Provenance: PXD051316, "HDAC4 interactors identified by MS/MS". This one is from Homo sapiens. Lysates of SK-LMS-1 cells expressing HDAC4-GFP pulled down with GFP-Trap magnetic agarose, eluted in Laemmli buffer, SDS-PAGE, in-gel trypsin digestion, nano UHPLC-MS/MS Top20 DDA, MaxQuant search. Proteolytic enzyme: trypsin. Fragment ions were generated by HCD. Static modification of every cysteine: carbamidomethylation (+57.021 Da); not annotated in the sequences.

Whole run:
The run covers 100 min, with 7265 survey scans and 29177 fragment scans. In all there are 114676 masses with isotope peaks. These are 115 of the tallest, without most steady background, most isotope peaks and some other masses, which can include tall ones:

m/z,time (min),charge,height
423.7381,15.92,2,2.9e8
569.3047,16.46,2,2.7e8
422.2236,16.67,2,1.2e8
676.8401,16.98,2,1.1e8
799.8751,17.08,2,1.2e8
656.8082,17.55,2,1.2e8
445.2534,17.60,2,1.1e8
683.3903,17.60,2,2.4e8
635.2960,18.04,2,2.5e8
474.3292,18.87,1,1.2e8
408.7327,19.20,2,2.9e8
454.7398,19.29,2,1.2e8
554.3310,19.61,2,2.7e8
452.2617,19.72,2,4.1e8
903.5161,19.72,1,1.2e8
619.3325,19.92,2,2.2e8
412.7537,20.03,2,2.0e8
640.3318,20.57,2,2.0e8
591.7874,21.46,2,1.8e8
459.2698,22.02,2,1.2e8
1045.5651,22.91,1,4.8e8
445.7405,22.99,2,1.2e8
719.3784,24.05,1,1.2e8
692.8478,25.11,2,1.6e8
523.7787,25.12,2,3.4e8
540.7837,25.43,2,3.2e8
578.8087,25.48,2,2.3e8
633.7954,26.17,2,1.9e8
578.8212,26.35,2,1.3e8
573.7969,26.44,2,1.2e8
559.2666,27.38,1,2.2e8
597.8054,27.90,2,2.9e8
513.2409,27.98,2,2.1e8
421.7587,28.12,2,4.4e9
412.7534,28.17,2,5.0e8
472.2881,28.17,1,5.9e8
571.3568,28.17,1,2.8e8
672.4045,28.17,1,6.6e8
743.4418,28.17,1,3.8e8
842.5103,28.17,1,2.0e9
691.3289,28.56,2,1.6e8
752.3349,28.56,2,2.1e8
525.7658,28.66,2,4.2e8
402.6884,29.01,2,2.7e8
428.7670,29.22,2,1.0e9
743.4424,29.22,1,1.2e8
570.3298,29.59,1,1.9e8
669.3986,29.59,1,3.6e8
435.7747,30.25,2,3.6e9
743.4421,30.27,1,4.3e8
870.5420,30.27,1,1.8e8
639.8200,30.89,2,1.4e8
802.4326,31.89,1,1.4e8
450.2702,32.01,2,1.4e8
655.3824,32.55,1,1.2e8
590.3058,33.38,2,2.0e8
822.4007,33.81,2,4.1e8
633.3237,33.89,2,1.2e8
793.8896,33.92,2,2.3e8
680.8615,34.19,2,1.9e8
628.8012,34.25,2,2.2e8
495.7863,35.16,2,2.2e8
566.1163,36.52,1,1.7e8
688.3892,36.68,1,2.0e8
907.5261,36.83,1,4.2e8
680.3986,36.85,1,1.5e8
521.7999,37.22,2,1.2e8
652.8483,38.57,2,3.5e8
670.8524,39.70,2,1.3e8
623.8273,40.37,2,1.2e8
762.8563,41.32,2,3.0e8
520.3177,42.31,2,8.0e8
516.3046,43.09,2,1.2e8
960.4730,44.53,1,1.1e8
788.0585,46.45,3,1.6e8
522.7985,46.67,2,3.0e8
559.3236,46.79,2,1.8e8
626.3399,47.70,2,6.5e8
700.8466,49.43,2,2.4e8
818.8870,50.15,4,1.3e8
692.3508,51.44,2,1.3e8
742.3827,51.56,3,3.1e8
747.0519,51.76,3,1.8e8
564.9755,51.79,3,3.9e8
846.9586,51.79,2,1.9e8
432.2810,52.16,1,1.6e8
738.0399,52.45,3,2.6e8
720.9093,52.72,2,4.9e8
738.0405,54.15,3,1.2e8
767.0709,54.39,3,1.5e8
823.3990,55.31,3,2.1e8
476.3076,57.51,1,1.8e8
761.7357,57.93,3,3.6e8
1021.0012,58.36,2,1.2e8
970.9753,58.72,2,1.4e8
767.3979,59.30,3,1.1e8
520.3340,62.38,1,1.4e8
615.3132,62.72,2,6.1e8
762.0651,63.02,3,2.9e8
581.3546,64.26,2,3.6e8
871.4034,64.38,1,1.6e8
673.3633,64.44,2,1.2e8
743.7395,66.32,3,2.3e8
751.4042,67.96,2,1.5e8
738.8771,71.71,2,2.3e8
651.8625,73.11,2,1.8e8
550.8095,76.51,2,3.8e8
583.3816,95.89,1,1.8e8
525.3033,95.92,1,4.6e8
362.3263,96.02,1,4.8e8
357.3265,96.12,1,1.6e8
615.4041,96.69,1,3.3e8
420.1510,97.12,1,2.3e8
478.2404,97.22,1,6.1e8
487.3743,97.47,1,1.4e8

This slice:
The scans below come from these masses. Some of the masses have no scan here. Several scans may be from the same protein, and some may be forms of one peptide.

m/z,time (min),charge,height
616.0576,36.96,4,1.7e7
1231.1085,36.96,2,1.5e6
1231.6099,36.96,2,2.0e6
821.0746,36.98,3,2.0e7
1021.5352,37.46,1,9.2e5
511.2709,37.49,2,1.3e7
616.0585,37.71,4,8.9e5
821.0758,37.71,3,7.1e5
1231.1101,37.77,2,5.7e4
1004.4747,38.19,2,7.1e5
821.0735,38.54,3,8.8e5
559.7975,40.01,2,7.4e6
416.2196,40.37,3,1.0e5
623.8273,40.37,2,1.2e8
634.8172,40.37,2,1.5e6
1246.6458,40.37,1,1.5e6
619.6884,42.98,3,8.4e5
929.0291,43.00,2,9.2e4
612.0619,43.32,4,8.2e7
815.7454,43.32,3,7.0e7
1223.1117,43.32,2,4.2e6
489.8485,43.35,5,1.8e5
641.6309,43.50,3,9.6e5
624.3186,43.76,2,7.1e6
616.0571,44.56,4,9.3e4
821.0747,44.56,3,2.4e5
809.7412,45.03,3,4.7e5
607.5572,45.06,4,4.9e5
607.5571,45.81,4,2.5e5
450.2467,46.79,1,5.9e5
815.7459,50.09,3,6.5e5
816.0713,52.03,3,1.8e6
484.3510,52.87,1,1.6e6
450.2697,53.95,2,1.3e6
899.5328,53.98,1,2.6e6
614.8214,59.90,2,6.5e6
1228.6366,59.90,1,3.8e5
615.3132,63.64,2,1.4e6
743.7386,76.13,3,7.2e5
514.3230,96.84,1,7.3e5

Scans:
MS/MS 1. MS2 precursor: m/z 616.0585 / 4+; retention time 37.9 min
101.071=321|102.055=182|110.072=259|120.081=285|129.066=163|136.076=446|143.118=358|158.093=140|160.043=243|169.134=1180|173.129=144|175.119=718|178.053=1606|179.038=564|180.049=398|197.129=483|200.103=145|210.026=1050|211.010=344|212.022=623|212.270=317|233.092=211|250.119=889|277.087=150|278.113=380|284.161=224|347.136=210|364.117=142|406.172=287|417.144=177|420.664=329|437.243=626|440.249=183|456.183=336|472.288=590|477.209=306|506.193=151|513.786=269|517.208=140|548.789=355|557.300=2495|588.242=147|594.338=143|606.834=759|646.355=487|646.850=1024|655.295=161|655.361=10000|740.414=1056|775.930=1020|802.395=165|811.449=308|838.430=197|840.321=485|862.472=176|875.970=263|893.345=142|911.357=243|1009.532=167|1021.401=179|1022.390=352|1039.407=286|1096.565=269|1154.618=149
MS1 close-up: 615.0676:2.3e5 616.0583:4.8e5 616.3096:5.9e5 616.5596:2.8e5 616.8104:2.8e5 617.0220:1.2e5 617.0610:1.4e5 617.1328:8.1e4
Proposed sequence: NYQASM(ox)EAAGIPVSFGGHRPLSR, probability 0.99
Peak labels: y1 (175.119); y4 (472.288); y8++ (440.249); y9++ (513.786); y10++ (557.300); y11++ (606.834); y12++ (655.361); y12+++ (437.243); y14++ (740.414); y15++ (775.930); y16++ (811.449); y17++ (875.970); b2 (278.113); b3 (406.172); b4 (477.209); b7 (840.321); b8 (911.357); b10 (1039.407); y1-NH3 (158.093); y8-NH3 (862.472); y9-NH3 (1009.532); y10-NH3 (1096.565); y10-NH3++ (548.789); y12-H2O++ (646.355); y12-NH3++ (646.850); b8-H2O (893.345); b10-H2O (1021.401); b10-NH3 (1022.390); a2 (250.119); internal AG (129.066); internal PV-CO (169.134); internal PV (197.129); internal QA (200.103); internal M(ox)E (277.087); internal PVS (284.161); internal SM(ox)E (364.117); immonium Q (101.071); immonium E (102.055); immonium H (110.072); immonium F (120.081); immonium Y (136.076)

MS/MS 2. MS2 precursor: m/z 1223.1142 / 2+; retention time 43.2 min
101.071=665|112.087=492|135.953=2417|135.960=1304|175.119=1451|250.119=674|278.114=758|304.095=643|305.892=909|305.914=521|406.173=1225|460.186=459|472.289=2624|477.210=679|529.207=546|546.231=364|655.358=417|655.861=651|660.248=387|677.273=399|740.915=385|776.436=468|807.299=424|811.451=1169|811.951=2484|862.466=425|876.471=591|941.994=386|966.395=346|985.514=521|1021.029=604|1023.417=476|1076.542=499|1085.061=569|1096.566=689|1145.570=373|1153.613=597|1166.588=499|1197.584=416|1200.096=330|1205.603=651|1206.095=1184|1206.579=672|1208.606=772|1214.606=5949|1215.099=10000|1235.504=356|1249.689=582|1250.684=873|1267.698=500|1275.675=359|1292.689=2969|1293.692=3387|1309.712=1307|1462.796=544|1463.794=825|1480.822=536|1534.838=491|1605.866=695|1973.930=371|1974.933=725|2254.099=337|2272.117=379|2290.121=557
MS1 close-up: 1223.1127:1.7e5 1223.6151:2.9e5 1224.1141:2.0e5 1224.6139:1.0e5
Relative to scan 1, the neutral mass is about 15.99 Da lighter. Recurring here: that scan's b2, b3, b4, y1, y4, y12++ and y16++. Shifted by that mass: scan 1's b10 to 1023.417.
Proposed sequence: NYQASMEAAGIPVSFGGHRPLSR, probability 0.90
Peak labels: y1 (175.119); y4 (472.289); y12 (1309.712); y12++ (655.358); y16++ (811.451); b2 (278.114); b3 (406.173); b4 (477.210); b9 (966.395); b10 (1023.417); b19 (1973.930); y8-NH3 (862.466); y10-NH3 (1096.566); y12-NH3 (1292.689); y14-NH3 (1462.796); b4-NH3 (460.186); b5-H2O (546.231); b6-H2O (677.273); b7-NH3 (807.299); a2 (250.119); parent-NH3++ (1214.606); immonium Q (101.071); immonium R-NH3 (112.087); y12++ isotope (655.861); parent-NH3++ isotope (1215.099); y12-NH3 isotope (1293.692); y14-NH3 isotope (1463.794); b19 isotope (1974.933)

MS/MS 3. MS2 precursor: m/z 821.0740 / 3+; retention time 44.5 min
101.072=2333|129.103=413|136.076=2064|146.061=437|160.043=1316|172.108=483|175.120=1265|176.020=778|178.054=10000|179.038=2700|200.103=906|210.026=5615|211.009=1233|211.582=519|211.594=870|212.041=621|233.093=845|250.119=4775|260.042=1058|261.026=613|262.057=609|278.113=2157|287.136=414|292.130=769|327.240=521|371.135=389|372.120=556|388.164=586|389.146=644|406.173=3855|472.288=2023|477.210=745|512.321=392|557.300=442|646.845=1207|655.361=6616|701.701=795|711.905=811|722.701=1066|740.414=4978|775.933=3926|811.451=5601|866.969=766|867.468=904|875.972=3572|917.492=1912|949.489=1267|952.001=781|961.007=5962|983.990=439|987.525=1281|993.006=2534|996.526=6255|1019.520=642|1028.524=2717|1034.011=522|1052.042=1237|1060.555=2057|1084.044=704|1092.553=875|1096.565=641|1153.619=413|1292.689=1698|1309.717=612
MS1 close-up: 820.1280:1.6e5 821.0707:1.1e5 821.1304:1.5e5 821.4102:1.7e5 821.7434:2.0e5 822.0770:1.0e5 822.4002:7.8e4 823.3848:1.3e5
The same neutral mass as scan 1, in a different charge state, but 7 min later. The peaks in common include scan 1's y1, y4, y10++, y12++, y14++, y15++, y16++ and y17++.
Proposed sequence: NYQASM(ox)EAAGIPVSFGGHRPLSR, probability 0.99
Peak labels: y1 (175.120); y4 (472.288); y10++ (557.300); y12 (1309.717); y12++ (655.361); y13++ (711.905); y14++ (740.414); y15++ (775.933); y16++ (811.451); y17++ (875.972); y18++ (949.489); y19++ (993.006); y20++ (1028.524); y21++ (1092.553); b2 (278.113); b3 (406.173); b4 (477.210); y10-NH3 (1096.565); y12-NH3 (1292.689); y12-NH3++ (646.845); y17-H2O++ (866.969); y18-CH4SO++ (917.492); y19-CH4SO++ (961.007); y20-CH4SO++ (996.526); y20-H2O++ (1019.520); y21-CH4SO++ (1060.555); y21-NH3++ (1084.044); b3-H2O (388.164); b3-NH3 (389.146); a2 (250.119); internal QA-CO (172.108); internal QA (200.103); internal QAS (287.136); internal YQ (292.130); immonium Q (101.072); immonium Y (136.076); y17-H2O++ isotope (867.468)

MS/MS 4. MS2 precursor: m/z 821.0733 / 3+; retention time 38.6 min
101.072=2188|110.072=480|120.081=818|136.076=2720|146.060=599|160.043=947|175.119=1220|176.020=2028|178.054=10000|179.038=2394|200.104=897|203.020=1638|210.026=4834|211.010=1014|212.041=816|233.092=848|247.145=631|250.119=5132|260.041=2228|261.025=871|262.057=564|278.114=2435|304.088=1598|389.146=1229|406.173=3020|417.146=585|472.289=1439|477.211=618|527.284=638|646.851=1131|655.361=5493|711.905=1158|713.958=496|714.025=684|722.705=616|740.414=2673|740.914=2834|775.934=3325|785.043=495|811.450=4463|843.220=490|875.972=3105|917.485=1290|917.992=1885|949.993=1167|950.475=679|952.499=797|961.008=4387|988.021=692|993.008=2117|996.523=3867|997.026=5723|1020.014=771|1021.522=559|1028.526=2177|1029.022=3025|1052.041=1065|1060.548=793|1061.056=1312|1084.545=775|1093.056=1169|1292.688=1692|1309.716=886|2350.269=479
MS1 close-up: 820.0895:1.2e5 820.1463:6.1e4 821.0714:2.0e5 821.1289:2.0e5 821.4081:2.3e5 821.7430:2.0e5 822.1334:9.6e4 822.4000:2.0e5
Same precursor as scan 3, but 6 min earlier. The peaks in common include scan 3's y12++, y13++, y14++, y15++, y16++, y17++, y19++ and y20++.
Proposed sequence: NYQASM(ox)EAAGIPVSFGGHRPLSR, probability 0.99
Peak labels: y1 (175.119); y4 (472.289); y12 (1309.716); y12++ (655.361); y13++ (711.905); y14++ (740.414); y15++ (775.934); y16++ (811.450); y17++ (875.972); y19++ (993.008); y20++ (1028.526); b2 (278.114); b3 (406.173); b4 (477.211); y12-NH3 (1292.688); y12-NH3++ (646.851); y19-CH4SO++ (961.008); y20-CH4SO++ (996.523); y20-NH3++ (1020.014); b3-NH3 (389.146); a2 (250.119); internal QA (200.104); immonium Q (101.072); immonium H (110.072); immonium F (120.081); immonium Y (136.076); y14++ isotope (740.914); y20-CH4SO++ isotope (997.026); y20++ isotope (1029.022)

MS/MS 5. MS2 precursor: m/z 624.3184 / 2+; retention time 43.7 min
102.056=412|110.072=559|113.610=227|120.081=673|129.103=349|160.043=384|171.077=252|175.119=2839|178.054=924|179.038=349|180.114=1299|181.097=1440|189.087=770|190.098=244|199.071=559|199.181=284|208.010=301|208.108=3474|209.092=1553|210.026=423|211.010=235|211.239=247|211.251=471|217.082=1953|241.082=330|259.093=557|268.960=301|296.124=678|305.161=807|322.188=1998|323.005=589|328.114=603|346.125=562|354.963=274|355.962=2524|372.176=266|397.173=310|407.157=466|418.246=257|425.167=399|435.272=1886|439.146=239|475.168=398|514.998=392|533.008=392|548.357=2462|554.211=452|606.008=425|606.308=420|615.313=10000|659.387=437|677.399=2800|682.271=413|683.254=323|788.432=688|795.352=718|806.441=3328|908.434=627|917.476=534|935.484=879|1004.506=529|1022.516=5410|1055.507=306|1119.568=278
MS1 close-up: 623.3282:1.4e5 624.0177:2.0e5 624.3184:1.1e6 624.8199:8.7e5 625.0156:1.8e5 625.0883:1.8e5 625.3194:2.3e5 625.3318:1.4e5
Proposed sequence: QPSEQ(deam)ELLFR, probability 0.99
Peak labels: y1 (175.119); y2 (322.188); y3 (435.272); y4 (548.357); y5 (677.399); y6 (806.441); y7 (935.484); y8 (1022.516); y9 (1119.568); y2-NH3 (305.161); y3-NH3 (418.246); y5-H2O (659.387); y6-H2O (788.432); y7-H2O (917.476); y8-H2O (1004.506); b2-H2O (208.108); b2-NH3 (209.092); b3-NH3 (296.124); b4-NH3 (425.167); b5-NH3 (554.211); b6-H2O (682.271); b6-NH3 (683.254); b7-H2O (795.352); b8-H2O (908.434); b9-H2O (1055.507); parent-H2O++ (615.313); internal SE-CO (189.087); internal SE-H2O (199.071); internal SE (217.082); internal EQ(deam)-H2O (241.082); internal EQ(deam) (259.093); internal SEQ(deam)-H2O (328.114); internal SEQ(deam) (346.125); internal Q(deam)EL (372.176); internal SEQ(deam)E (475.168); immonium E (102.056); immonium F (120.081)

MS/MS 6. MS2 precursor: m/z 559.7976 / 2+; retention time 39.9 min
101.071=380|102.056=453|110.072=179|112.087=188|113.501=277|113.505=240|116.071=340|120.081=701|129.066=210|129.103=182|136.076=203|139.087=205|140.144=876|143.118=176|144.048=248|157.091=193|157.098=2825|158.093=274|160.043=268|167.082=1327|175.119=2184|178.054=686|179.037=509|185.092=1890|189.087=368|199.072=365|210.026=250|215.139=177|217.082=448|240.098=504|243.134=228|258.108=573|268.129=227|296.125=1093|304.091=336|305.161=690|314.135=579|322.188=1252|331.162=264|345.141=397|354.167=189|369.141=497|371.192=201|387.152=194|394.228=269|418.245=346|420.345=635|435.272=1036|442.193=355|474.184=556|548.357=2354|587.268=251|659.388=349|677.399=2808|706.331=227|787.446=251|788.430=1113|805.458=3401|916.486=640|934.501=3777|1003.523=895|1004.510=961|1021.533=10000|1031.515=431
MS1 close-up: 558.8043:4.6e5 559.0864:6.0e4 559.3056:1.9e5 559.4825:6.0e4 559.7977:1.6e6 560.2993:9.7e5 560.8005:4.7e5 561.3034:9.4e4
Against scan 5, this peptide measures about 129.04 Da lighter. Recurring here: scan 5's y1, y2, y3, y4 and y5.
Proposed sequence: PSEQELLFR, probability 0.99
Peak labels: y1 (175.119); y2 (322.188); y3 (435.272); y4 (548.357); y5 (677.399); y6 (805.458); y7 (934.501); y8 (1021.533); b2 (185.092); b3 (314.135); b4 (442.193); y1-NH3 (158.093); y2-NH3 (305.161); y3-NH3 (418.245); y5-H2O (659.388); y6-H2O (787.446); y6-NH3 (788.430); y6-H2O++ (394.228); y7-H2O (916.486); y8-H2O (1003.523); y8-NH3 (1004.510); b2-H2O (167.082); b3-H2O (296.125); a2 (157.098); internal SE-CO (189.087); internal SE-H2O (199.072); internal EL-CO (215.139); internal SE (217.082); internal EQ-H2O (240.098); internal EL (243.134); internal EQ (258.108); internal SEQ (345.141); internal EQE-H2O (369.141); internal QEL (371.192); internal EQE (387.152); internal SEQE (474.184); immonium Q (101.071); immonium E (102.056); immonium R-NH3 (112.087); immonium F (120.081)

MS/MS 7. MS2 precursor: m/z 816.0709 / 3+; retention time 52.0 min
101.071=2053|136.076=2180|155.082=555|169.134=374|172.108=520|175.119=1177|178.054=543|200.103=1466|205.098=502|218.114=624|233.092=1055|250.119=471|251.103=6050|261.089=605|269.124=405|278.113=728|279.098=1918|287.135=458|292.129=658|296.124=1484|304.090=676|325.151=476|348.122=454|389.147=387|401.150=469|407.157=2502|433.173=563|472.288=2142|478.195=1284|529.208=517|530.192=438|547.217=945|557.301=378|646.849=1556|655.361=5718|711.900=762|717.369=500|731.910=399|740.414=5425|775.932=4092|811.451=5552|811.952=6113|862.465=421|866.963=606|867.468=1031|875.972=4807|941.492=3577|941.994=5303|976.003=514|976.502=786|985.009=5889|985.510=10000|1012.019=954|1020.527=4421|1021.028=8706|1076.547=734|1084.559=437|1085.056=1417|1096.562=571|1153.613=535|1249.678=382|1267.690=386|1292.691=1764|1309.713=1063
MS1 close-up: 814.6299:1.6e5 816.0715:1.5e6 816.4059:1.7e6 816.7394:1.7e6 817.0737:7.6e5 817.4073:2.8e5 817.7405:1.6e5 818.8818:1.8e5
Compared with scan 2, this peptide measures about 0.98 Da heavier. Recurring here: that scan's y1, y4, y12, y12++ and y16++. Shifted by that mass: that scan's b2 to 279.098, b3 to 407.157, b4 to 478.195.
Proposed sequence: N(deam)YQASMEAAGIPVSFGGHRPLSR, probability 0.60 / NYQ(deam)ASMEAAGIPVSFGGHRPLSR, probability 0.35
Peak labels for the leading candidate: y1 (175.119); y4 (472.288); y10++ (557.301); y12 (1309.713); y12++ (655.361); y13++ (711.900); y14++ (740.414); y15++ (775.932); y16++ (811.451); y17++ (875.972); y18++ (941.492); y19++ (985.009); y20++ (1020.527); y21++ (1084.559); b2 (279.098); b3 (407.157); b4 (478.195); y8-NH3 (862.465); y10-NH3 (1096.562); y12-NH3 (1292.691); y12-NH3++ (646.849); y17-H2O++ (866.963); y19-H2O++ (976.003); y19-NH3++ (976.502); y20-NH3++ (1012.019); b2-H2O (261.089); b3-H2O (389.147); b5-H2O (547.217); a2 (251.103); internal QA-CO (172.108); internal QA (200.103); internal FG (205.098); internal QAS-H2O (269.124); internal QAS (287.135); internal YQ (292.129); internal SME (348.122); immonium Q (101.071); immonium Y (136.076); y16++ isotope (811.952); y17-H2O++ isotope (867.468); y18++ isotope (941.994); y19++ isotope (985.510); y20++ isotope (1021.028)

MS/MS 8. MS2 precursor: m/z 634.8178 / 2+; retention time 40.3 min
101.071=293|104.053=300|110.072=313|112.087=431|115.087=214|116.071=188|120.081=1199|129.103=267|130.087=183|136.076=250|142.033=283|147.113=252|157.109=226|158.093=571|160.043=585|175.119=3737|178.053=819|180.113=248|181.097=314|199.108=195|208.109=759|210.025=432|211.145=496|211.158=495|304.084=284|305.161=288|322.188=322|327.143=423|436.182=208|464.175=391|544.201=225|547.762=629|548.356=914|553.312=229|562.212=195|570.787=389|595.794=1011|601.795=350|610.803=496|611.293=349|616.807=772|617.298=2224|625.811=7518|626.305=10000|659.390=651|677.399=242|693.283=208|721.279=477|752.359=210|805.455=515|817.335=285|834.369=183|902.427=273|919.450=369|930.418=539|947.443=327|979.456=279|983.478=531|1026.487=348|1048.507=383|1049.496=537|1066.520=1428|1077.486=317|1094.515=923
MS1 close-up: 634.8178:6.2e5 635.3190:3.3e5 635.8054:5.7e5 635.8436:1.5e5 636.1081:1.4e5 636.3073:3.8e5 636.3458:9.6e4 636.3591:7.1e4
Against scan 5, this peptide measures about 21.00 Da heavier. Recurring here: that scan's y1, y2, y4 and y5.
Proposed sequence: QPSEQELLFR, carrying a sodium ion in place of a proton (+21.982 Da) at an undetermined site, probability 0.90
Peak labels: y1 (175.119); y2 (322.188); y4 (548.356); y5 (677.399); y6 (805.455); y9++ (570.787); b4 (464.175); b6 (721.279); b7 (834.369); b8 (947.443); b9 (1094.515); y1-H2O (157.109); y1-NH3 (158.093); y2-NH3 (305.161); y5-H2O (659.390); y8-NH3 (1026.487); b2-H2O (208.109); b7-NH3 (817.335); b8-NH3 (930.418); b9-NH3 (1077.486); a1 (101.071); a4 (436.182); a6 (693.283); a8 (919.450); a9 (1066.520); parent-H2O++ (625.811); parent-NH3++ (626.305); immonium R-NH3 (112.087); immonium F (120.081)

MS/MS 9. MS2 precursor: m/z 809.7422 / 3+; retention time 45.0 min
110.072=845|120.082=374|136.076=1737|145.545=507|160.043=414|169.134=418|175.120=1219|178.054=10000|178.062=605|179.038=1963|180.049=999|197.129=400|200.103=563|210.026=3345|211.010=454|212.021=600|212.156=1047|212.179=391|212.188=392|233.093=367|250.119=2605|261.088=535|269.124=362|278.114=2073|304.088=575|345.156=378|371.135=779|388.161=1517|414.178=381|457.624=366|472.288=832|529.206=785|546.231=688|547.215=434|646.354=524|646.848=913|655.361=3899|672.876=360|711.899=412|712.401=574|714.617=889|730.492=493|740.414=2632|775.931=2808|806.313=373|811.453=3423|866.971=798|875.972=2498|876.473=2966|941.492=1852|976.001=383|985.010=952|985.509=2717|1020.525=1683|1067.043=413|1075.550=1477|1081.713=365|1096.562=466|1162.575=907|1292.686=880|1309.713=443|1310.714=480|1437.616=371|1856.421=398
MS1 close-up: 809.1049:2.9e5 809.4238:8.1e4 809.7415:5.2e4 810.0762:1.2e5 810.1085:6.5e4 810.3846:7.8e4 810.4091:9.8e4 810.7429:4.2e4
Proposed sequence: unidentified

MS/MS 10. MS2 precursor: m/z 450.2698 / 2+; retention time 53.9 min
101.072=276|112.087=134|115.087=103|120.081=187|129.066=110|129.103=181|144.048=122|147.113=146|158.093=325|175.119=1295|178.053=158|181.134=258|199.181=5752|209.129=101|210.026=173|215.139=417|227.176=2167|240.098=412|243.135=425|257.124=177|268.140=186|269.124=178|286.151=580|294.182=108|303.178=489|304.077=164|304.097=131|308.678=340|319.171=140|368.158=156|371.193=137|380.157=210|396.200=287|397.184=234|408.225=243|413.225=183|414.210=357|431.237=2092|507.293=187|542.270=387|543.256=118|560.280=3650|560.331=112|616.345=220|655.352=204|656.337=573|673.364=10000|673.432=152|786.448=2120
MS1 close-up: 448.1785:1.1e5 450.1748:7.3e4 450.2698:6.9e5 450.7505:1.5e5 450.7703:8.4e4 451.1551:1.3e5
Proposed sequence: LLLEQQR, probability 0.99
Peak labels: y1 (175.119); y2 (303.178); y3 (431.237); y4 (560.280); y5 (673.364); y6 (786.448); b2 (227.176); y1-NH3 (158.093); y2-NH3 (286.151); y3-H2O (413.225); y3-NH3 (414.210); y4-H2O (542.270); y4-NH3 (543.256); y5-H2O (655.352); y5-NH3 (656.337); a2 (199.181); internal LE-CO (215.139); internal LE (243.135); internal QQ (257.124); internal LEQ (371.193); immonium Q (101.072); immonium R-NH3 (112.087)

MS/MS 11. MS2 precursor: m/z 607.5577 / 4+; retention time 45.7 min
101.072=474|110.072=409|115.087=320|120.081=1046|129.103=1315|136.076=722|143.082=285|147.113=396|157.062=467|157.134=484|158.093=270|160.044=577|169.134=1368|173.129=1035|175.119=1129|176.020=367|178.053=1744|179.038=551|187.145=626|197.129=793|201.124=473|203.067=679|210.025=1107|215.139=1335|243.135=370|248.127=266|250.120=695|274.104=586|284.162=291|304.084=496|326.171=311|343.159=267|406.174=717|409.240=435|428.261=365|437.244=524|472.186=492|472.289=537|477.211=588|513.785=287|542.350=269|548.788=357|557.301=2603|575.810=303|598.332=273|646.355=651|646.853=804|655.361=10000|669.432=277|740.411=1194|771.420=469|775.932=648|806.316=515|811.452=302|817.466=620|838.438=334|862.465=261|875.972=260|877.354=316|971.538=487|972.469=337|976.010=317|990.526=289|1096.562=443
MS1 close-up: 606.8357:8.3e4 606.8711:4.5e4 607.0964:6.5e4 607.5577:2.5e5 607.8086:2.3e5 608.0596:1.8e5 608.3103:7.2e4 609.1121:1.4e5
Compared with scan 2, the neutral mass is about 18.01 Da lighter. The peaks in common include scan 2's b3, b4, y1, y4, y12++ and y16++.
Proposed sequence: NYQAS(-h2o)MEAAGIPVSFGGHRPLSR, probability 0.80 / NYQASME(-h2o)AAGIPVSFGGHRPLSR, probability 0.10
Peak labels for the leading candidate: y1 (175.119); y4 (472.289); y9++ (513.785); y10++ (557.301); y12++ (655.361); y12+++ (437.244); y14++ (740.411); y15++ (775.932); y16++ (811.452); y17++ (875.972); y19++ (976.010); b3 (406.174); b4 (477.211); b7 (806.316); b8 (877.354); y1-NH3 (158.093); y8-NH3 (862.465); y10-NH3 (1096.562); y10-NH3++ (548.788); y12-H2O++ (646.355); y12-NH3++ (646.853); a2 (250.120); internal AA-CO (115.087); internal AA (143.082); internal PV-CO (169.134); internal LS-CO (173.129); internal PV (197.129); internal LS (201.124); internal PVS (284.162); immonium Q (101.072); immonium H (110.072); immonium F (120.081); immonium Y (136.076)

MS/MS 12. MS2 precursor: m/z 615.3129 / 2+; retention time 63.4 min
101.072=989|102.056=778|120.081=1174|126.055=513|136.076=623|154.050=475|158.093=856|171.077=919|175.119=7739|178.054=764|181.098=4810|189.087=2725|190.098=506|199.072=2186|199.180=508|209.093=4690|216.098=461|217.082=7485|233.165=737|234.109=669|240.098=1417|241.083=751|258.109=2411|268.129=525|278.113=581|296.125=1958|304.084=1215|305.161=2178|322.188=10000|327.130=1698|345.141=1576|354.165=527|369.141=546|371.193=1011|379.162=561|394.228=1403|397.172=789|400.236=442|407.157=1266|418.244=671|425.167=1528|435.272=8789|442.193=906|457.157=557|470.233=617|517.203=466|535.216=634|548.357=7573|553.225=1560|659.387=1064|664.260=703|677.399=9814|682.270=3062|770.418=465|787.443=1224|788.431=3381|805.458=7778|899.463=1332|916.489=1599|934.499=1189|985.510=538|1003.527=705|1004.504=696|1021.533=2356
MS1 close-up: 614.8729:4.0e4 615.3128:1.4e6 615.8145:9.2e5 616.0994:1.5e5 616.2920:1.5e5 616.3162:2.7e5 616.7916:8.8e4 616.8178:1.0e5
Against scan 5, the neutral mass is about 18.01 Da lighter. The peaks in common include that scan's y1, y2, y3, y4 and y5.
Proposed sequence: (pyro)-QPSEQELLFR, probability 0.99
Peak labels: y1 (175.119); y2 (322.188); y3 (435.272); y4 (548.357); y5 (677.399); y6 (805.458); y7 (934.499); y8 (1021.533); b2 (209.093); b3 (296.125); b4 (425.167); b5 (553.225); b6 (682.270); y1-NH3 (158.093); y2-NH3 (305.161); y3-NH3 (418.244); y5-H2O (659.387); y6-H2O (787.443); y6-NH3 (788.431); y6-H2O++ (394.228); y7-H2O (916.489); y8-H2O (1003.527); y8-NH3 (1004.504); b3-H2O (278.113); b4-H2O (407.157); b5-H2O (535.216); b6-H2O (664.260); a2 (181.098); a3 (268.129); a4 (397.172); internal SE-CO (189.087); internal SE-H2O (199.072); internal SE (217.082); internal EQ-H2O (240.098); internal EQ (258.109); internal SEQ-H2O (327.130); internal SEQ (345.141); internal QEL (371.193); internal PSEQ (442.193); immonium Q (101.072); immonium E (102.056); immonium F (120.081)

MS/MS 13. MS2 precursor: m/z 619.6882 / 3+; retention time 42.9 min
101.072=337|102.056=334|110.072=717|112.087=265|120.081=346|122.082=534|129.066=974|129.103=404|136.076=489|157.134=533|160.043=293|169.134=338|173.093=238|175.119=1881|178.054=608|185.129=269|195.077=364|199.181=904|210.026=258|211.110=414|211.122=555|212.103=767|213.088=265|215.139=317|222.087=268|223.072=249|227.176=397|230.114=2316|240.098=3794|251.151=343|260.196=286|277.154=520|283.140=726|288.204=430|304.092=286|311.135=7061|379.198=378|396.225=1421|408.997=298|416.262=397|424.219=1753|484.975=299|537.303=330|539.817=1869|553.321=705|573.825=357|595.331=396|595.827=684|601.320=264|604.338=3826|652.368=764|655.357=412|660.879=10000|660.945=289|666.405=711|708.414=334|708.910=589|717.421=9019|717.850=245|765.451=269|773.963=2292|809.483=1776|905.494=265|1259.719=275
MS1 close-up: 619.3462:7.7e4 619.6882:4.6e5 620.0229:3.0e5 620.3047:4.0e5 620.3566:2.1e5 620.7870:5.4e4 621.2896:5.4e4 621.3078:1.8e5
Proposed sequence: (pyro)-QQALLLEQQRIHQLR, probability 0.99
Peak labels: y1 (175.119); y2 (288.204); y3 (416.262); y4 (553.321); y5 (666.405); y8++ (539.817); y9++ (604.338); y10++ (660.879); y11++ (717.421); y12++ (773.963); y13++ (809.483); b2 (240.098); b3 (311.135); b4 (424.219); b5 (537.303); y9-H2O++ (595.331); y9-NH3++ (595.827); y10-NH3++ (652.368); y11-H2O++ (708.414); y11-NH3++ (708.910); y12-NH3++ (765.451); b2-H2O (222.087); b2-NH3 (223.072); a2 (212.103); a3 (283.140); a4 (396.225); internal AL-CO (157.134); internal AL (185.129); internal LL-CO (199.181); internal LL (227.176); internal IH (251.151); immonium Q (101.072); immonium E (102.056); immonium H (110.072); immonium R-NH3 (112.087)

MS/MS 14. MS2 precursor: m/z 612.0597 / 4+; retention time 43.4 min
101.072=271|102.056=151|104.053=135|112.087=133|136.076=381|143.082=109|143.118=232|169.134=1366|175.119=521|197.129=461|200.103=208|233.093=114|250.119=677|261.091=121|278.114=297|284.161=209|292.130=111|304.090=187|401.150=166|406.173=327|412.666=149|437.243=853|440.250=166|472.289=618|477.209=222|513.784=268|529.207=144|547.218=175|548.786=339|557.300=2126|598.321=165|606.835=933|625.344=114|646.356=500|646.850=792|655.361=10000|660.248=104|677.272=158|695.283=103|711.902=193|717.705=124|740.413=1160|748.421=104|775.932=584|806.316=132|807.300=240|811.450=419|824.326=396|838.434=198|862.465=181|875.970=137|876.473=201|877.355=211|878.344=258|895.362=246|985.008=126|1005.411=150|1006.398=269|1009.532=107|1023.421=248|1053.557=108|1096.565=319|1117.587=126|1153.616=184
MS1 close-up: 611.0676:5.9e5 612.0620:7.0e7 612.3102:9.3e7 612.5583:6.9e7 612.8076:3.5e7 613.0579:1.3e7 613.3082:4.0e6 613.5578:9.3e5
The same neutral mass as scan 2, at another charge and at about the same time. Recurring here: that scan's b2, b3, b4, b10, y1, y4, y12++ and y16++.
Proposed sequence: NYQASMEAAGIPVSFGGHRPLSR, probability 0.99
Peak labels: y1 (175.119); y4 (472.289); y8++ (440.250); y9++ (513.784); y10++ (557.300); y11++ (606.835); y12++ (655.361); y12+++ (437.243); y13++ (711.902); y14++ (740.413); y15++ (775.932); y16++ (811.450); y17++ (875.970); y19++ (985.008); b2 (278.114); b3 (406.173); b4 (477.209); b6 (695.283); b7 (824.326); b8 (895.362); b10 (1023.421); y6-NH3 (748.421); y8-NH3 (862.465); y9-NH3 (1009.532); y10-NH3 (1096.565); y10-NH3++ (548.786); y11-NH3++ (598.321); y12-H2O++ (646.356); y12-NH3++ (646.850); b2-NH3 (261.091); b5-NH3 (547.218); b6-H2O (677.272); b7-H2O (806.316); b7-NH3 (807.300); b8-H2O (877.355); b8-NH3 (878.344); b10-H2O (1005.411); b10-NH3 (1006.398); a2 (250.119); internal AA (143.082); internal PV-CO (169.134); internal PV (197.129); internal QA (200.103); internal PVS (284.161); internal YQ (292.130); immonium Q (101.072); immonium E (102.056); immonium M (104.053); immonium R-NH3 (112.087); immonium Y (136.076); y17++ isotope (876.473)

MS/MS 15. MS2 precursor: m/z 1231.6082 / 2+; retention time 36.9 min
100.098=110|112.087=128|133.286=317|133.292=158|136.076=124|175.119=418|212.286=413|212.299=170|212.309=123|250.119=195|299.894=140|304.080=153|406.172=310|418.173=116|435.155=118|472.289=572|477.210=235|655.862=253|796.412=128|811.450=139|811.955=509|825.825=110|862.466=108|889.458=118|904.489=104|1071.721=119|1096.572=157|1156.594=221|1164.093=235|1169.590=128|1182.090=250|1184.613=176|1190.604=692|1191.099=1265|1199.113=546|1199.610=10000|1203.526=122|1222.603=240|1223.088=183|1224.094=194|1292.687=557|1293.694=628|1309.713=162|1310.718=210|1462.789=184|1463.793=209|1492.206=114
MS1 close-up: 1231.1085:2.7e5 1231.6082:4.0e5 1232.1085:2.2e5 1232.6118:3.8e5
Proposed sequence: NYQASM(ox)EAAGIPVSFGGHRPLSR with an M+1 precursor, probability 0.90
Peak labels: y1 (175.119); y4 (472.289); y12 (1309.713); y16++ (811.450); b3 (406.172); b4 (477.210); y8-NH3 (862.466); y10-NH3 (1096.572); y12-NH3 (1292.687); y14-NH3 (1462.789); a2 (250.119); parent-CH4SO++ (1199.113); parent-NH3++ (1222.603); immonium R-NH3 (112.087); immonium Y (136.076); y16++ isotope (811.955); parent-CH4SO++ isotope (1199.610); y12-NH3 isotope (1293.694); y12 isotope (1310.718); y14-NH3 isotope (1463.793)

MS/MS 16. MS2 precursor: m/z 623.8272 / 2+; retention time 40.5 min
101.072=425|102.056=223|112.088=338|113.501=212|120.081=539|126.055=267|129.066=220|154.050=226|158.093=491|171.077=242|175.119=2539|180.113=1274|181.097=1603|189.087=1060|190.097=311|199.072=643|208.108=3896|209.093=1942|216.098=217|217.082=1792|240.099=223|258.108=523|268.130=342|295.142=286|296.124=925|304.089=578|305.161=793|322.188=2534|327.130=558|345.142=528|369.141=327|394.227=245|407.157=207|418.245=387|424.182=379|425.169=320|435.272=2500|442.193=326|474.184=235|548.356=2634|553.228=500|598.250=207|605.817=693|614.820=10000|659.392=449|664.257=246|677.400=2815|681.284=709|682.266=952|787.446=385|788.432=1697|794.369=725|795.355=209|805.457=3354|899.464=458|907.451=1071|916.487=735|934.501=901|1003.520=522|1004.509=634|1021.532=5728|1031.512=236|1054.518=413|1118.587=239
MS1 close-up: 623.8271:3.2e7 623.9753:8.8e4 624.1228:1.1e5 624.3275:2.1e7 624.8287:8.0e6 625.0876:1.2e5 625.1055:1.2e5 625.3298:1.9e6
Against scan 5, the neutral mass is about 0.98 Da lighter. Recurring here: that scan's y1, y2, y3, y4 and y5. Shifted by that mass: scan 5's y6 to 805.457, y7 to 934.501, y8 to 1021.532, y9 to 1118.587.
Proposed sequence: QPSEQELLFR, probability 0.99
Peak labels: y1 (175.119); y2 (322.188); y3 (435.272); y4 (548.356); y5 (677.400); y6 (805.457); y7 (934.501); y8 (1021.532); y9 (1118.587); b4 (442.193); y1-NH3 (158.093); y2-NH3 (305.161); y3-NH3 (418.245); y5-H2O (659.392); y6-H2O (787.446); y6-NH3 (788.432); y6-H2O++ (394.227); y7-H2O (916.487); y8-H2O (1003.520); y8-NH3 (1004.509); b2-H2O (208.108); b2-NH3 (209.093); b3-H2O (295.142); b3-NH3 (296.124); b4-H2O (424.182); b4-NH3 (425.169); b5-NH3 (553.228); b6-H2O (681.284); b6-NH3 (682.266); b7-H2O (794.369); b7-NH3 (795.355); b8-H2O (907.451); b9-H2O (1054.518); a1 (101.072); parent-H2O++ (614.820); internal SE-CO (189.087); internal SE-H2O (199.072); internal SE (217.082); internal EQ-H2O (240.099); internal EQ (258.108); internal SEQ-H2O (327.130); internal SEQ (345.142); internal SEQE (474.184); immonium E (102.056); immonium R-NH3 (112.088); immonium F (120.081)

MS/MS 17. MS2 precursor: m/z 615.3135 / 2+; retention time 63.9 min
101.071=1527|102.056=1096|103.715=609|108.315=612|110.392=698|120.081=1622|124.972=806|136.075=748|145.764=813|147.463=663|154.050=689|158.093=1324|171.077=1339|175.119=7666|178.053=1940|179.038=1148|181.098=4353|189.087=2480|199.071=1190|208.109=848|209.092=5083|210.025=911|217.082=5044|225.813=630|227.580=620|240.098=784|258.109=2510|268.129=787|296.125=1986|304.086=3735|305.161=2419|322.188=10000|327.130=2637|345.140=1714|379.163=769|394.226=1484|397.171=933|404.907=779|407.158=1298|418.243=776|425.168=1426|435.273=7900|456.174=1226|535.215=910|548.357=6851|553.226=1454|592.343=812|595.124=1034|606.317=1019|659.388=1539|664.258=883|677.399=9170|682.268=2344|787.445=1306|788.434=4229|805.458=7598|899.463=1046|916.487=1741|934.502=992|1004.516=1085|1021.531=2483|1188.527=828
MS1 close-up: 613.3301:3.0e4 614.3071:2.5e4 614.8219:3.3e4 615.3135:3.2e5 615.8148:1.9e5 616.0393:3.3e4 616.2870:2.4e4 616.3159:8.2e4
The same precursor as scan 12. The peaks in common include that scan's y1, y2, y3, y4, y5, y6, y7 and y8.
Proposed sequence: (pyro)-QPSEQELLFR, probability 0.99
Peak labels: y1 (175.119); y2 (322.188); y3 (435.273); y4 (548.357); y5 (677.399); y6 (805.458); y7 (934.502); y8 (1021.531); b2 (209.092); b3 (296.125); b4 (425.168); b5 (553.226); b6 (682.268); y1-NH3 (158.093); y2-NH3 (305.161); y3-NH3 (418.243); y5-H2O (659.388); y6-H2O (787.445); y6-NH3 (788.434); y6-H2O++ (394.226); y7-H2O (916.487); y8-NH3 (1004.516); b4-H2O (407.158); b5-H2O (535.215); b6-H2O (664.258); a2 (181.098); a3 (268.129); a4 (397.171); internal SE-CO (189.087); internal SE-H2O (199.071); internal SE (217.082); internal EQ-H2O (240.098); internal EQ (258.109); internal SEQ-H2O (327.130); internal SEQ (345.140); immonium Q (101.071); immonium E (102.056); immonium F (120.081)

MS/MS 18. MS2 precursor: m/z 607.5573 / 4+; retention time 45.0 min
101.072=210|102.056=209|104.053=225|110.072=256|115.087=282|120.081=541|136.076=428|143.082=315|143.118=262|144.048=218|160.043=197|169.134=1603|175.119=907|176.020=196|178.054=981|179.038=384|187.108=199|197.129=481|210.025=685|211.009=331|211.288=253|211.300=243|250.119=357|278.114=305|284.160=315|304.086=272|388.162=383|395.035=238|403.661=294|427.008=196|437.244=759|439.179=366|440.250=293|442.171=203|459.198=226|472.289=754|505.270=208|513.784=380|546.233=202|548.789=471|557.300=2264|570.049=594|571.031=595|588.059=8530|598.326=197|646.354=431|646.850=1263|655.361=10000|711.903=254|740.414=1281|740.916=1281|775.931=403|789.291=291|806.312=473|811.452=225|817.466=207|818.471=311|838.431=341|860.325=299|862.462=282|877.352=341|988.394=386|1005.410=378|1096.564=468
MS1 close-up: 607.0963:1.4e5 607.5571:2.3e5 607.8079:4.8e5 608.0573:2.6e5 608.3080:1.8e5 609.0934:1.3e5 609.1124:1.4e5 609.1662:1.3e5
Proposed sequence: NYQASME(-h2o)AAGIPVSFGGHRPLSR, probability 0.30 / NYQAS(-h2o)MEAAGIPVSFGGHRPLSR, probability 0.25
Peak labels for the leading candidate: y1 (175.119); y4 (472.289); y8++ (440.250); y9++ (513.784); y10++ (557.300); y12++ (655.361); y12+++ (437.244); y13++ (711.903); y14++ (740.414); y15++ (775.931); y16++ (811.452); b2 (278.114); b7 (806.312); b8 (877.352); b10 (1005.410); y8-NH3 (862.462); y9-NH3++ (505.270); y10-NH3 (1096.564); y10-NH3++ (548.789); y11-NH3++ (598.326); y12-H2O++ (646.354); y12-NH3++ (646.850); b3-H2O (388.162); b4-H2O (459.198); b5-H2O (546.233); b7-NH3 (789.291); b8-NH3 (860.325); a2 (250.119); internal AA-CO (115.087); internal AA (143.082); internal PV-CO (169.134); internal VS (187.108); internal PV (197.129); internal PVS (284.160); immonium Q (101.072); immonium M (104.053); immonium H (110.072); immonium F (120.081); immonium Y (136.076); y14++ isotope (740.916)

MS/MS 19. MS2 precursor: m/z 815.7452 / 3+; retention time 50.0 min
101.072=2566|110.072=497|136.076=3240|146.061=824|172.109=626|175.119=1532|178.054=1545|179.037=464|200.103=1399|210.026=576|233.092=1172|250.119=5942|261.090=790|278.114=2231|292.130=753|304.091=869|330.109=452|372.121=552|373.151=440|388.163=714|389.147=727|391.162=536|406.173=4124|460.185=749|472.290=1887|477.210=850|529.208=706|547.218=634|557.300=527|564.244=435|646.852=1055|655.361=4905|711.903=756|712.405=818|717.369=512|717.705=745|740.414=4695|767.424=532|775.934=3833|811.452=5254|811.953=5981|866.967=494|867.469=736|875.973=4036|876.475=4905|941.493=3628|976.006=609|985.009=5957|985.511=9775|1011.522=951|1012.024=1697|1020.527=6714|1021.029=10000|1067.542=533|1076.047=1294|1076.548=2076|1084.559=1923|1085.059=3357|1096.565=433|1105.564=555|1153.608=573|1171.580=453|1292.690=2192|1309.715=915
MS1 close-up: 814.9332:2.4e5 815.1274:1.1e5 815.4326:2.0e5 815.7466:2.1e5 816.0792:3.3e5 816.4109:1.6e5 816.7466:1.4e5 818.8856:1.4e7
The same neutral mass as scan 2, in a different charge state, but 7 min later. Shared peaks include that scan's b2, b3, b4, y1, y4, y12, y12++ and y16++.
Proposed sequence: NYQASMEAAGIPVSFGGHRPLSR, probability 0.99
Peak labels: y1 (175.119); y4 (472.290); y10++ (557.300); y12 (1309.715); y12++ (655.361); y13++ (711.903); y14++ (740.414); y15++ (775.934); y16++ (811.452); y17++ (875.973); y18++ (941.493); y19++ (985.009); y20++ (1020.527); y21++ (1084.559); b2 (278.114); b3 (406.173); b4 (477.210); b5 (564.244); y10-NH3 (1096.565); y12-NH3 (1292.690); y12-NH3++ (646.852); y15-NH3++ (767.424); y17-H2O++ (866.967); y19-H2O++ (976.006); y20-H2O++ (1011.522); y20-NH3++ (1012.024); y21-NH3++ (1076.047); b2-NH3 (261.090); b3-H2O (388.163); b3-NH3 (389.147); b4-NH3 (460.185); b5-NH3 (547.218); a2 (250.119); internal QA-CO (172.109); internal QA (200.103); internal YQ (292.130); immonium Q (101.072); immonium H (110.072); immonium Y (136.076); y13++ isotope (712.405); y16++ isotope (811.953); y17-H2O++ isotope (867.469); y17++ isotope (876.475); y19++ isotope (985.511); y20++ isotope (1021.029); y21-NH3++ isotope (1076.548); y21++ isotope (1085.059)

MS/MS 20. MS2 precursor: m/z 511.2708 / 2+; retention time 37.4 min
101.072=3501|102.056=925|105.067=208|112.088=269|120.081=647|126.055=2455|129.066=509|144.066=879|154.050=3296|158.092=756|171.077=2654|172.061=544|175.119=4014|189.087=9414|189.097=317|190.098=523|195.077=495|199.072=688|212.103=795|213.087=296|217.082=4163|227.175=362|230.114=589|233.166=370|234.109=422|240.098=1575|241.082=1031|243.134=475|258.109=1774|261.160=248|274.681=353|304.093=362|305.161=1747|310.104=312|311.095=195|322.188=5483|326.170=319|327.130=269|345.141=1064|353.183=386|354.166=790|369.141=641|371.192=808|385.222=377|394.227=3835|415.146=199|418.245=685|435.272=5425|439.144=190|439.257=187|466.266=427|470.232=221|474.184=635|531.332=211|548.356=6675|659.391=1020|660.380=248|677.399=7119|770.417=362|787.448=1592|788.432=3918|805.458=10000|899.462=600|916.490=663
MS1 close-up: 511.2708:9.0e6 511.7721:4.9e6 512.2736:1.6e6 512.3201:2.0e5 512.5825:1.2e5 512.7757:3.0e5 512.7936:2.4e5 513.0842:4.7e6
Compared with scan 6, the neutral mass is about 97.05 Da lighter. Recurring here: that scan's y1, y2, y3, y4, y5 and y6. Shifted by that mass: that scan's b3 to 217.082 (b2 here), b4 to 345.141 (b3 here).
Proposed sequence: SEQELLFR, probability 0.99
Peak labels: y1 (175.119); y2 (322.188); y3 (435.272); y4 (548.356); y4++ (274.681); y5 (677.399); y6 (805.458); b2 (217.082); b3 (345.141); b4 (474.184); y1-NH3 (158.092); y2-NH3 (305.161); y3-NH3 (418.245); y4-NH3 (531.332); y5-H2O (659.391); y6-H2O (787.448); y6-NH3 (788.432); y6-H2O++ (394.227); y7-H2O (916.490); b2-H2O (199.072); b3-H2O (327.130); a2 (189.087); internal LL (227.175); internal EQ-CO (230.114); internal LF-CO (233.166); internal EQ-H2O (240.098); internal EL (243.134); internal EQ (258.109); internal LF (261.160); internal QEL-H2O (353.183); internal QEL (371.192); immonium Q (101.072); immonium E (102.056); immonium R-NH3 (112.088); immonium F (120.081)

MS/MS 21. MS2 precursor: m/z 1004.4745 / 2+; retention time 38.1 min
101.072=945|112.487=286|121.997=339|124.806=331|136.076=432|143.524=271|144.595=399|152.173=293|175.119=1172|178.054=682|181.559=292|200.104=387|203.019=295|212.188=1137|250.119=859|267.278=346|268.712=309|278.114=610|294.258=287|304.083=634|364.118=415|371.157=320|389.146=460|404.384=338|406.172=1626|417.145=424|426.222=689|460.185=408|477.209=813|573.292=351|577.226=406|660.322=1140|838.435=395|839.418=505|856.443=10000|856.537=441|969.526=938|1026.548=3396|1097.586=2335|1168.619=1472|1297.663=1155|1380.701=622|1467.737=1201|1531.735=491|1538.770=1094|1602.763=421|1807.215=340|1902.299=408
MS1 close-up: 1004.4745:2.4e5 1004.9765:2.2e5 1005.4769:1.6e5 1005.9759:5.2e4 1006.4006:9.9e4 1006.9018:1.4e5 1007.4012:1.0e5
Compared with scan 4, this peptide measures about 453.26 Da lighter. Shared peaks include scan 4's b2, b3, b4 and y1. Shifted by that mass: that scan's y12 to 856.443 (y8 here).
Proposed sequence: NYQASM(ox)EAAGIPVSFGGHR, probability 0.99
Peak labels: y1 (175.119); y4 (426.222); y5 (573.292); y6 (660.322); y8 (856.443); y9 (969.526); y10 (1026.548); y11 (1097.586); y12 (1168.619); y13 (1297.663); y15 (1531.735); y16 (1602.763); b2 (278.114); b3 (406.172); b4 (477.209); y8-H2O (838.435); y8-NH3 (839.418); y14-CH4SO (1380.701); y15-CH4SO (1467.737); y16-CH4SO (1538.770); b3-NH3 (389.146); b4-NH3 (460.185); a2 (250.119); internal QA (200.104); internal SM(ox)E (364.118); immonium Q (101.072); immonium Y (136.076)

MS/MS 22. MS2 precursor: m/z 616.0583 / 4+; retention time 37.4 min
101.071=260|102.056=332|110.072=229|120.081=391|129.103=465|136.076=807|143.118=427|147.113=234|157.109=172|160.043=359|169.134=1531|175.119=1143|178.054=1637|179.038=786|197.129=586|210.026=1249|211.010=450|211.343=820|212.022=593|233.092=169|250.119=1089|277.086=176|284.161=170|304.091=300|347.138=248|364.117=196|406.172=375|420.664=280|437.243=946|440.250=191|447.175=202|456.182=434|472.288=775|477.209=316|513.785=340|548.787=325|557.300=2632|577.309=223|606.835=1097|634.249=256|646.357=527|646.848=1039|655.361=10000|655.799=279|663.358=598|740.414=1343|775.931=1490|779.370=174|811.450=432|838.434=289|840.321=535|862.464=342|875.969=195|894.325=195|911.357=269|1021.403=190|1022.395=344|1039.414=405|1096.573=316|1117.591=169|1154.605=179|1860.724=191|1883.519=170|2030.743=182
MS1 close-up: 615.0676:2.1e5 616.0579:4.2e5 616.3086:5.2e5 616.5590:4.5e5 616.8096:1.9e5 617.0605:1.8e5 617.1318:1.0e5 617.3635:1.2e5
Same precursor as scan 1. The peaks in common include that scan's y10++, y11++, y12++, y12+++, y14++, y15++, y16++ and y17++.
Proposed sequence: NYQASM(ox)EAAGIPVSFGGHRPLSR, probability 0.99
Peak labels: y1 (175.119); y4 (472.288); y8++ (440.250); y9++ (513.785); y10++ (557.300); y11++ (606.835); y12++ (655.361); y12+++ (437.243); y14++ (740.414); y15++ (775.931); y16++ (811.450); y17++ (875.969); b3 (406.172); b4 (477.209); b7 (840.321); b8 (911.357); b10 (1039.414); y1-H2O (157.109); y8-NH3 (862.464); y10-NH3 (1096.573); y10-NH3++ (548.787); y12-H2O++ (646.357); y12-NH3++ (646.848); b8-NH3 (894.325); b10-H2O (1021.403); b10-NH3 (1022.395); a2 (250.119); internal PV-CO (169.134); internal PV (197.129); internal M(ox)E (277.086); internal PVS (284.161); internal SM(ox)E (364.117); immonium Q (101.071); immonium E (102.056); immonium H (110.072); immonium F (120.081); immonium Y (136.076)

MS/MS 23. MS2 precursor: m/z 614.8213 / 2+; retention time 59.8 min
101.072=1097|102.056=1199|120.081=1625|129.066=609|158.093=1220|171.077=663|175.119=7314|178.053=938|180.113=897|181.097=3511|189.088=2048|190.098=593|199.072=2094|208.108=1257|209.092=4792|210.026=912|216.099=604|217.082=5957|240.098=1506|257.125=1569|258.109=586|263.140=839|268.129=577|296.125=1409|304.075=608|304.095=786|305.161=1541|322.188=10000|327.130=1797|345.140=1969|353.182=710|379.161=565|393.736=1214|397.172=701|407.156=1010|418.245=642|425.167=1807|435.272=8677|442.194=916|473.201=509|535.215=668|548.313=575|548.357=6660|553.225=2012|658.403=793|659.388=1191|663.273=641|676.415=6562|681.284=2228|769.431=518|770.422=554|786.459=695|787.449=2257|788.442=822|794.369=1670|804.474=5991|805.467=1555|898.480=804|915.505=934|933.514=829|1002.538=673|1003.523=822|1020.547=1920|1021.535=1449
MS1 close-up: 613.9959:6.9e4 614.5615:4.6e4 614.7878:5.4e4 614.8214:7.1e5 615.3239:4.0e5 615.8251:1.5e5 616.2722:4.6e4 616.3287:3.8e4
Relative to scan 16, the neutral mass is about 18.01 Da lighter. Shared peaks include scan 16's b4, y1, y2, y3 and y4. Shifted by that mass: scan 16's y5 to 659.388, y6 to 787.449, y8 to 1003.523.
Proposed sequence: QPSEQE(-h2o)LLFR, probability 0.90
Peak labels: y1 (175.119); y2 (322.188); y3 (435.272); y4 (548.357); y5 (659.388); y6 (787.449); y8 (1003.523); b4 (442.194); b6 (681.284); b7 (794.369); y1-NH3 (158.093); y2-NH3 (305.161); y3-NH3 (418.245); y6-H2O (769.431); y6-NH3 (770.422); y7-H2O (898.480); b2-H2O (208.108); b2-NH3 (209.092); b3-NH3 (296.125); b4-NH3 (425.167); b5-NH3 (553.225); b6-H2O (663.273); a1 (101.072); internal SE-CO (189.088); internal SE-H2O (199.072); internal SE (217.082); internal QE(-h2o) (240.098); internal EQ (258.109); internal SEQ-H2O (327.130); internal SEQ (345.140); internal QE(-h2o)L (353.182); immonium E (102.056); immonium F (120.081)

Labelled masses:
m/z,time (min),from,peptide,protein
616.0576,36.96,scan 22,NYQASM(ox)EAAGIPVSFGGHRPLSR,HDAC4
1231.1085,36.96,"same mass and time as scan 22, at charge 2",NYQASM(ox)EAAGIPVSFGGHRPLSR,HDAC4
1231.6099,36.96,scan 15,NYQASM(ox)EAAGIPVSFGGHRPLSR with an M+1 precursor,HDAC4
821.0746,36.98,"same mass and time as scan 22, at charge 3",NYQASM(ox)EAAGIPVSFGGHRPLSR,HDAC4
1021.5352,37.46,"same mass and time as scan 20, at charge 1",SEQELLFR,HDAC4
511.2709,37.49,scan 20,SEQELLFR,HDAC4
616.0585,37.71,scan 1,NYQASM(ox)EAAGIPVSFGGHRPLSR,HDAC4
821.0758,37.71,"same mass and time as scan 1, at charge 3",NYQASM(ox)EAAGIPVSFGGHRPLSR,HDAC4
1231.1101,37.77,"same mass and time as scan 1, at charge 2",NYQASM(ox)EAAGIPVSFGGHRPLSR,HDAC4
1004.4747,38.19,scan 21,NYQASM(ox)EAAGIPVSFGGHR,HDAC4
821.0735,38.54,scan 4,NYQASM(ox)EAAGIPVSFGGHRPLSR,HDAC4
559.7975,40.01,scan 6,PSEQELLFR,HDAC4
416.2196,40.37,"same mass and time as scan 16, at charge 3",QPSEQELLFR,HDAC4
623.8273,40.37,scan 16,QPSEQELLFR,HDAC4
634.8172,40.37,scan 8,QPSEQELLFR with a sodium ion in place of a proton (+21.982 Da); the site is not settled,HDAC4
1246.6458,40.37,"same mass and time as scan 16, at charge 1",QPSEQELLFR,HDAC4
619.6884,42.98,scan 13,(pyro)-QQALLLEQQRIHQLR,HDAC4
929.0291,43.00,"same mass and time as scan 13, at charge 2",(pyro)-QQALLLEQQRIHQLR,HDAC4
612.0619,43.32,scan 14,NYQASMEAAGIPVSFGGHRPLSR,HDAC4
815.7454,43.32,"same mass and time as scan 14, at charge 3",NYQASMEAAGIPVSFGGHRPLSR,HDAC4
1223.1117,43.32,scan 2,NYQASMEAAGIPVSFGGHRPLSR,HDAC4
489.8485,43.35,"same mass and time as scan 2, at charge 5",NYQASMEAAGIPVSFGGHRPLSR,HDAC4
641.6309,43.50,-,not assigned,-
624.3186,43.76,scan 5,QPSEQ(deam)ELLFR,HDAC4
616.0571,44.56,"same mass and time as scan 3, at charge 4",NYQASM(ox)EAAGIPVSFGGHRPLSR,HDAC4
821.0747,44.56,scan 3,NYQASM(ox)EAAGIPVSFGGHRPLSR,HDAC4
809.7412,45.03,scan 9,not assigned,-
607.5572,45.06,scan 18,NYQASME(-h2o)AAGIPVSFGGHRPLSR (only a guess),"HDAC4, if the peptide is right"
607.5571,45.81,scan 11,NYQAS(-h2o)MEAAGIPVSFGGHRPLSR (site uncertain),HDAC4
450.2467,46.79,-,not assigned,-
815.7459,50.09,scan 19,NYQASMEAAGIPVSFGGHRPLSR,HDAC4
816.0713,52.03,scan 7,N(deam)YQASMEAAGIPVSFGGHRPLSR (site uncertain),HDAC4
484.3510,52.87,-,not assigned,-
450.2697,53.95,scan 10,LLLEQQR,HDAC4 (or a close relative)
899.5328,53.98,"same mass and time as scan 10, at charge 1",LLLEQQR,HDAC4 (or a close relative)
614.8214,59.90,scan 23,QPSEQE(-h2o)LLFR,HDAC4
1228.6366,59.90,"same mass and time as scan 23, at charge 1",QPSEQE(-h2o)LLFR,HDAC4
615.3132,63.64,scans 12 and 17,(pyro)-QPSEQELLFR,HDAC4
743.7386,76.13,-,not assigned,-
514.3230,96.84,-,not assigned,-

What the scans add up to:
- Scans 1, 2, 3, 4, 5, 6, 7, 8, 10, 11, 12, 13, 14, 15, 16, 17, 19, 20, 21, 22 and 23: 7 peptides of Histone deacetylase 4 (HDAC4, P56524). These scans cover residues 582-629 of its 1084 residues. 1 of the peptides could also come from a close relative. Scan 18 may belong here too.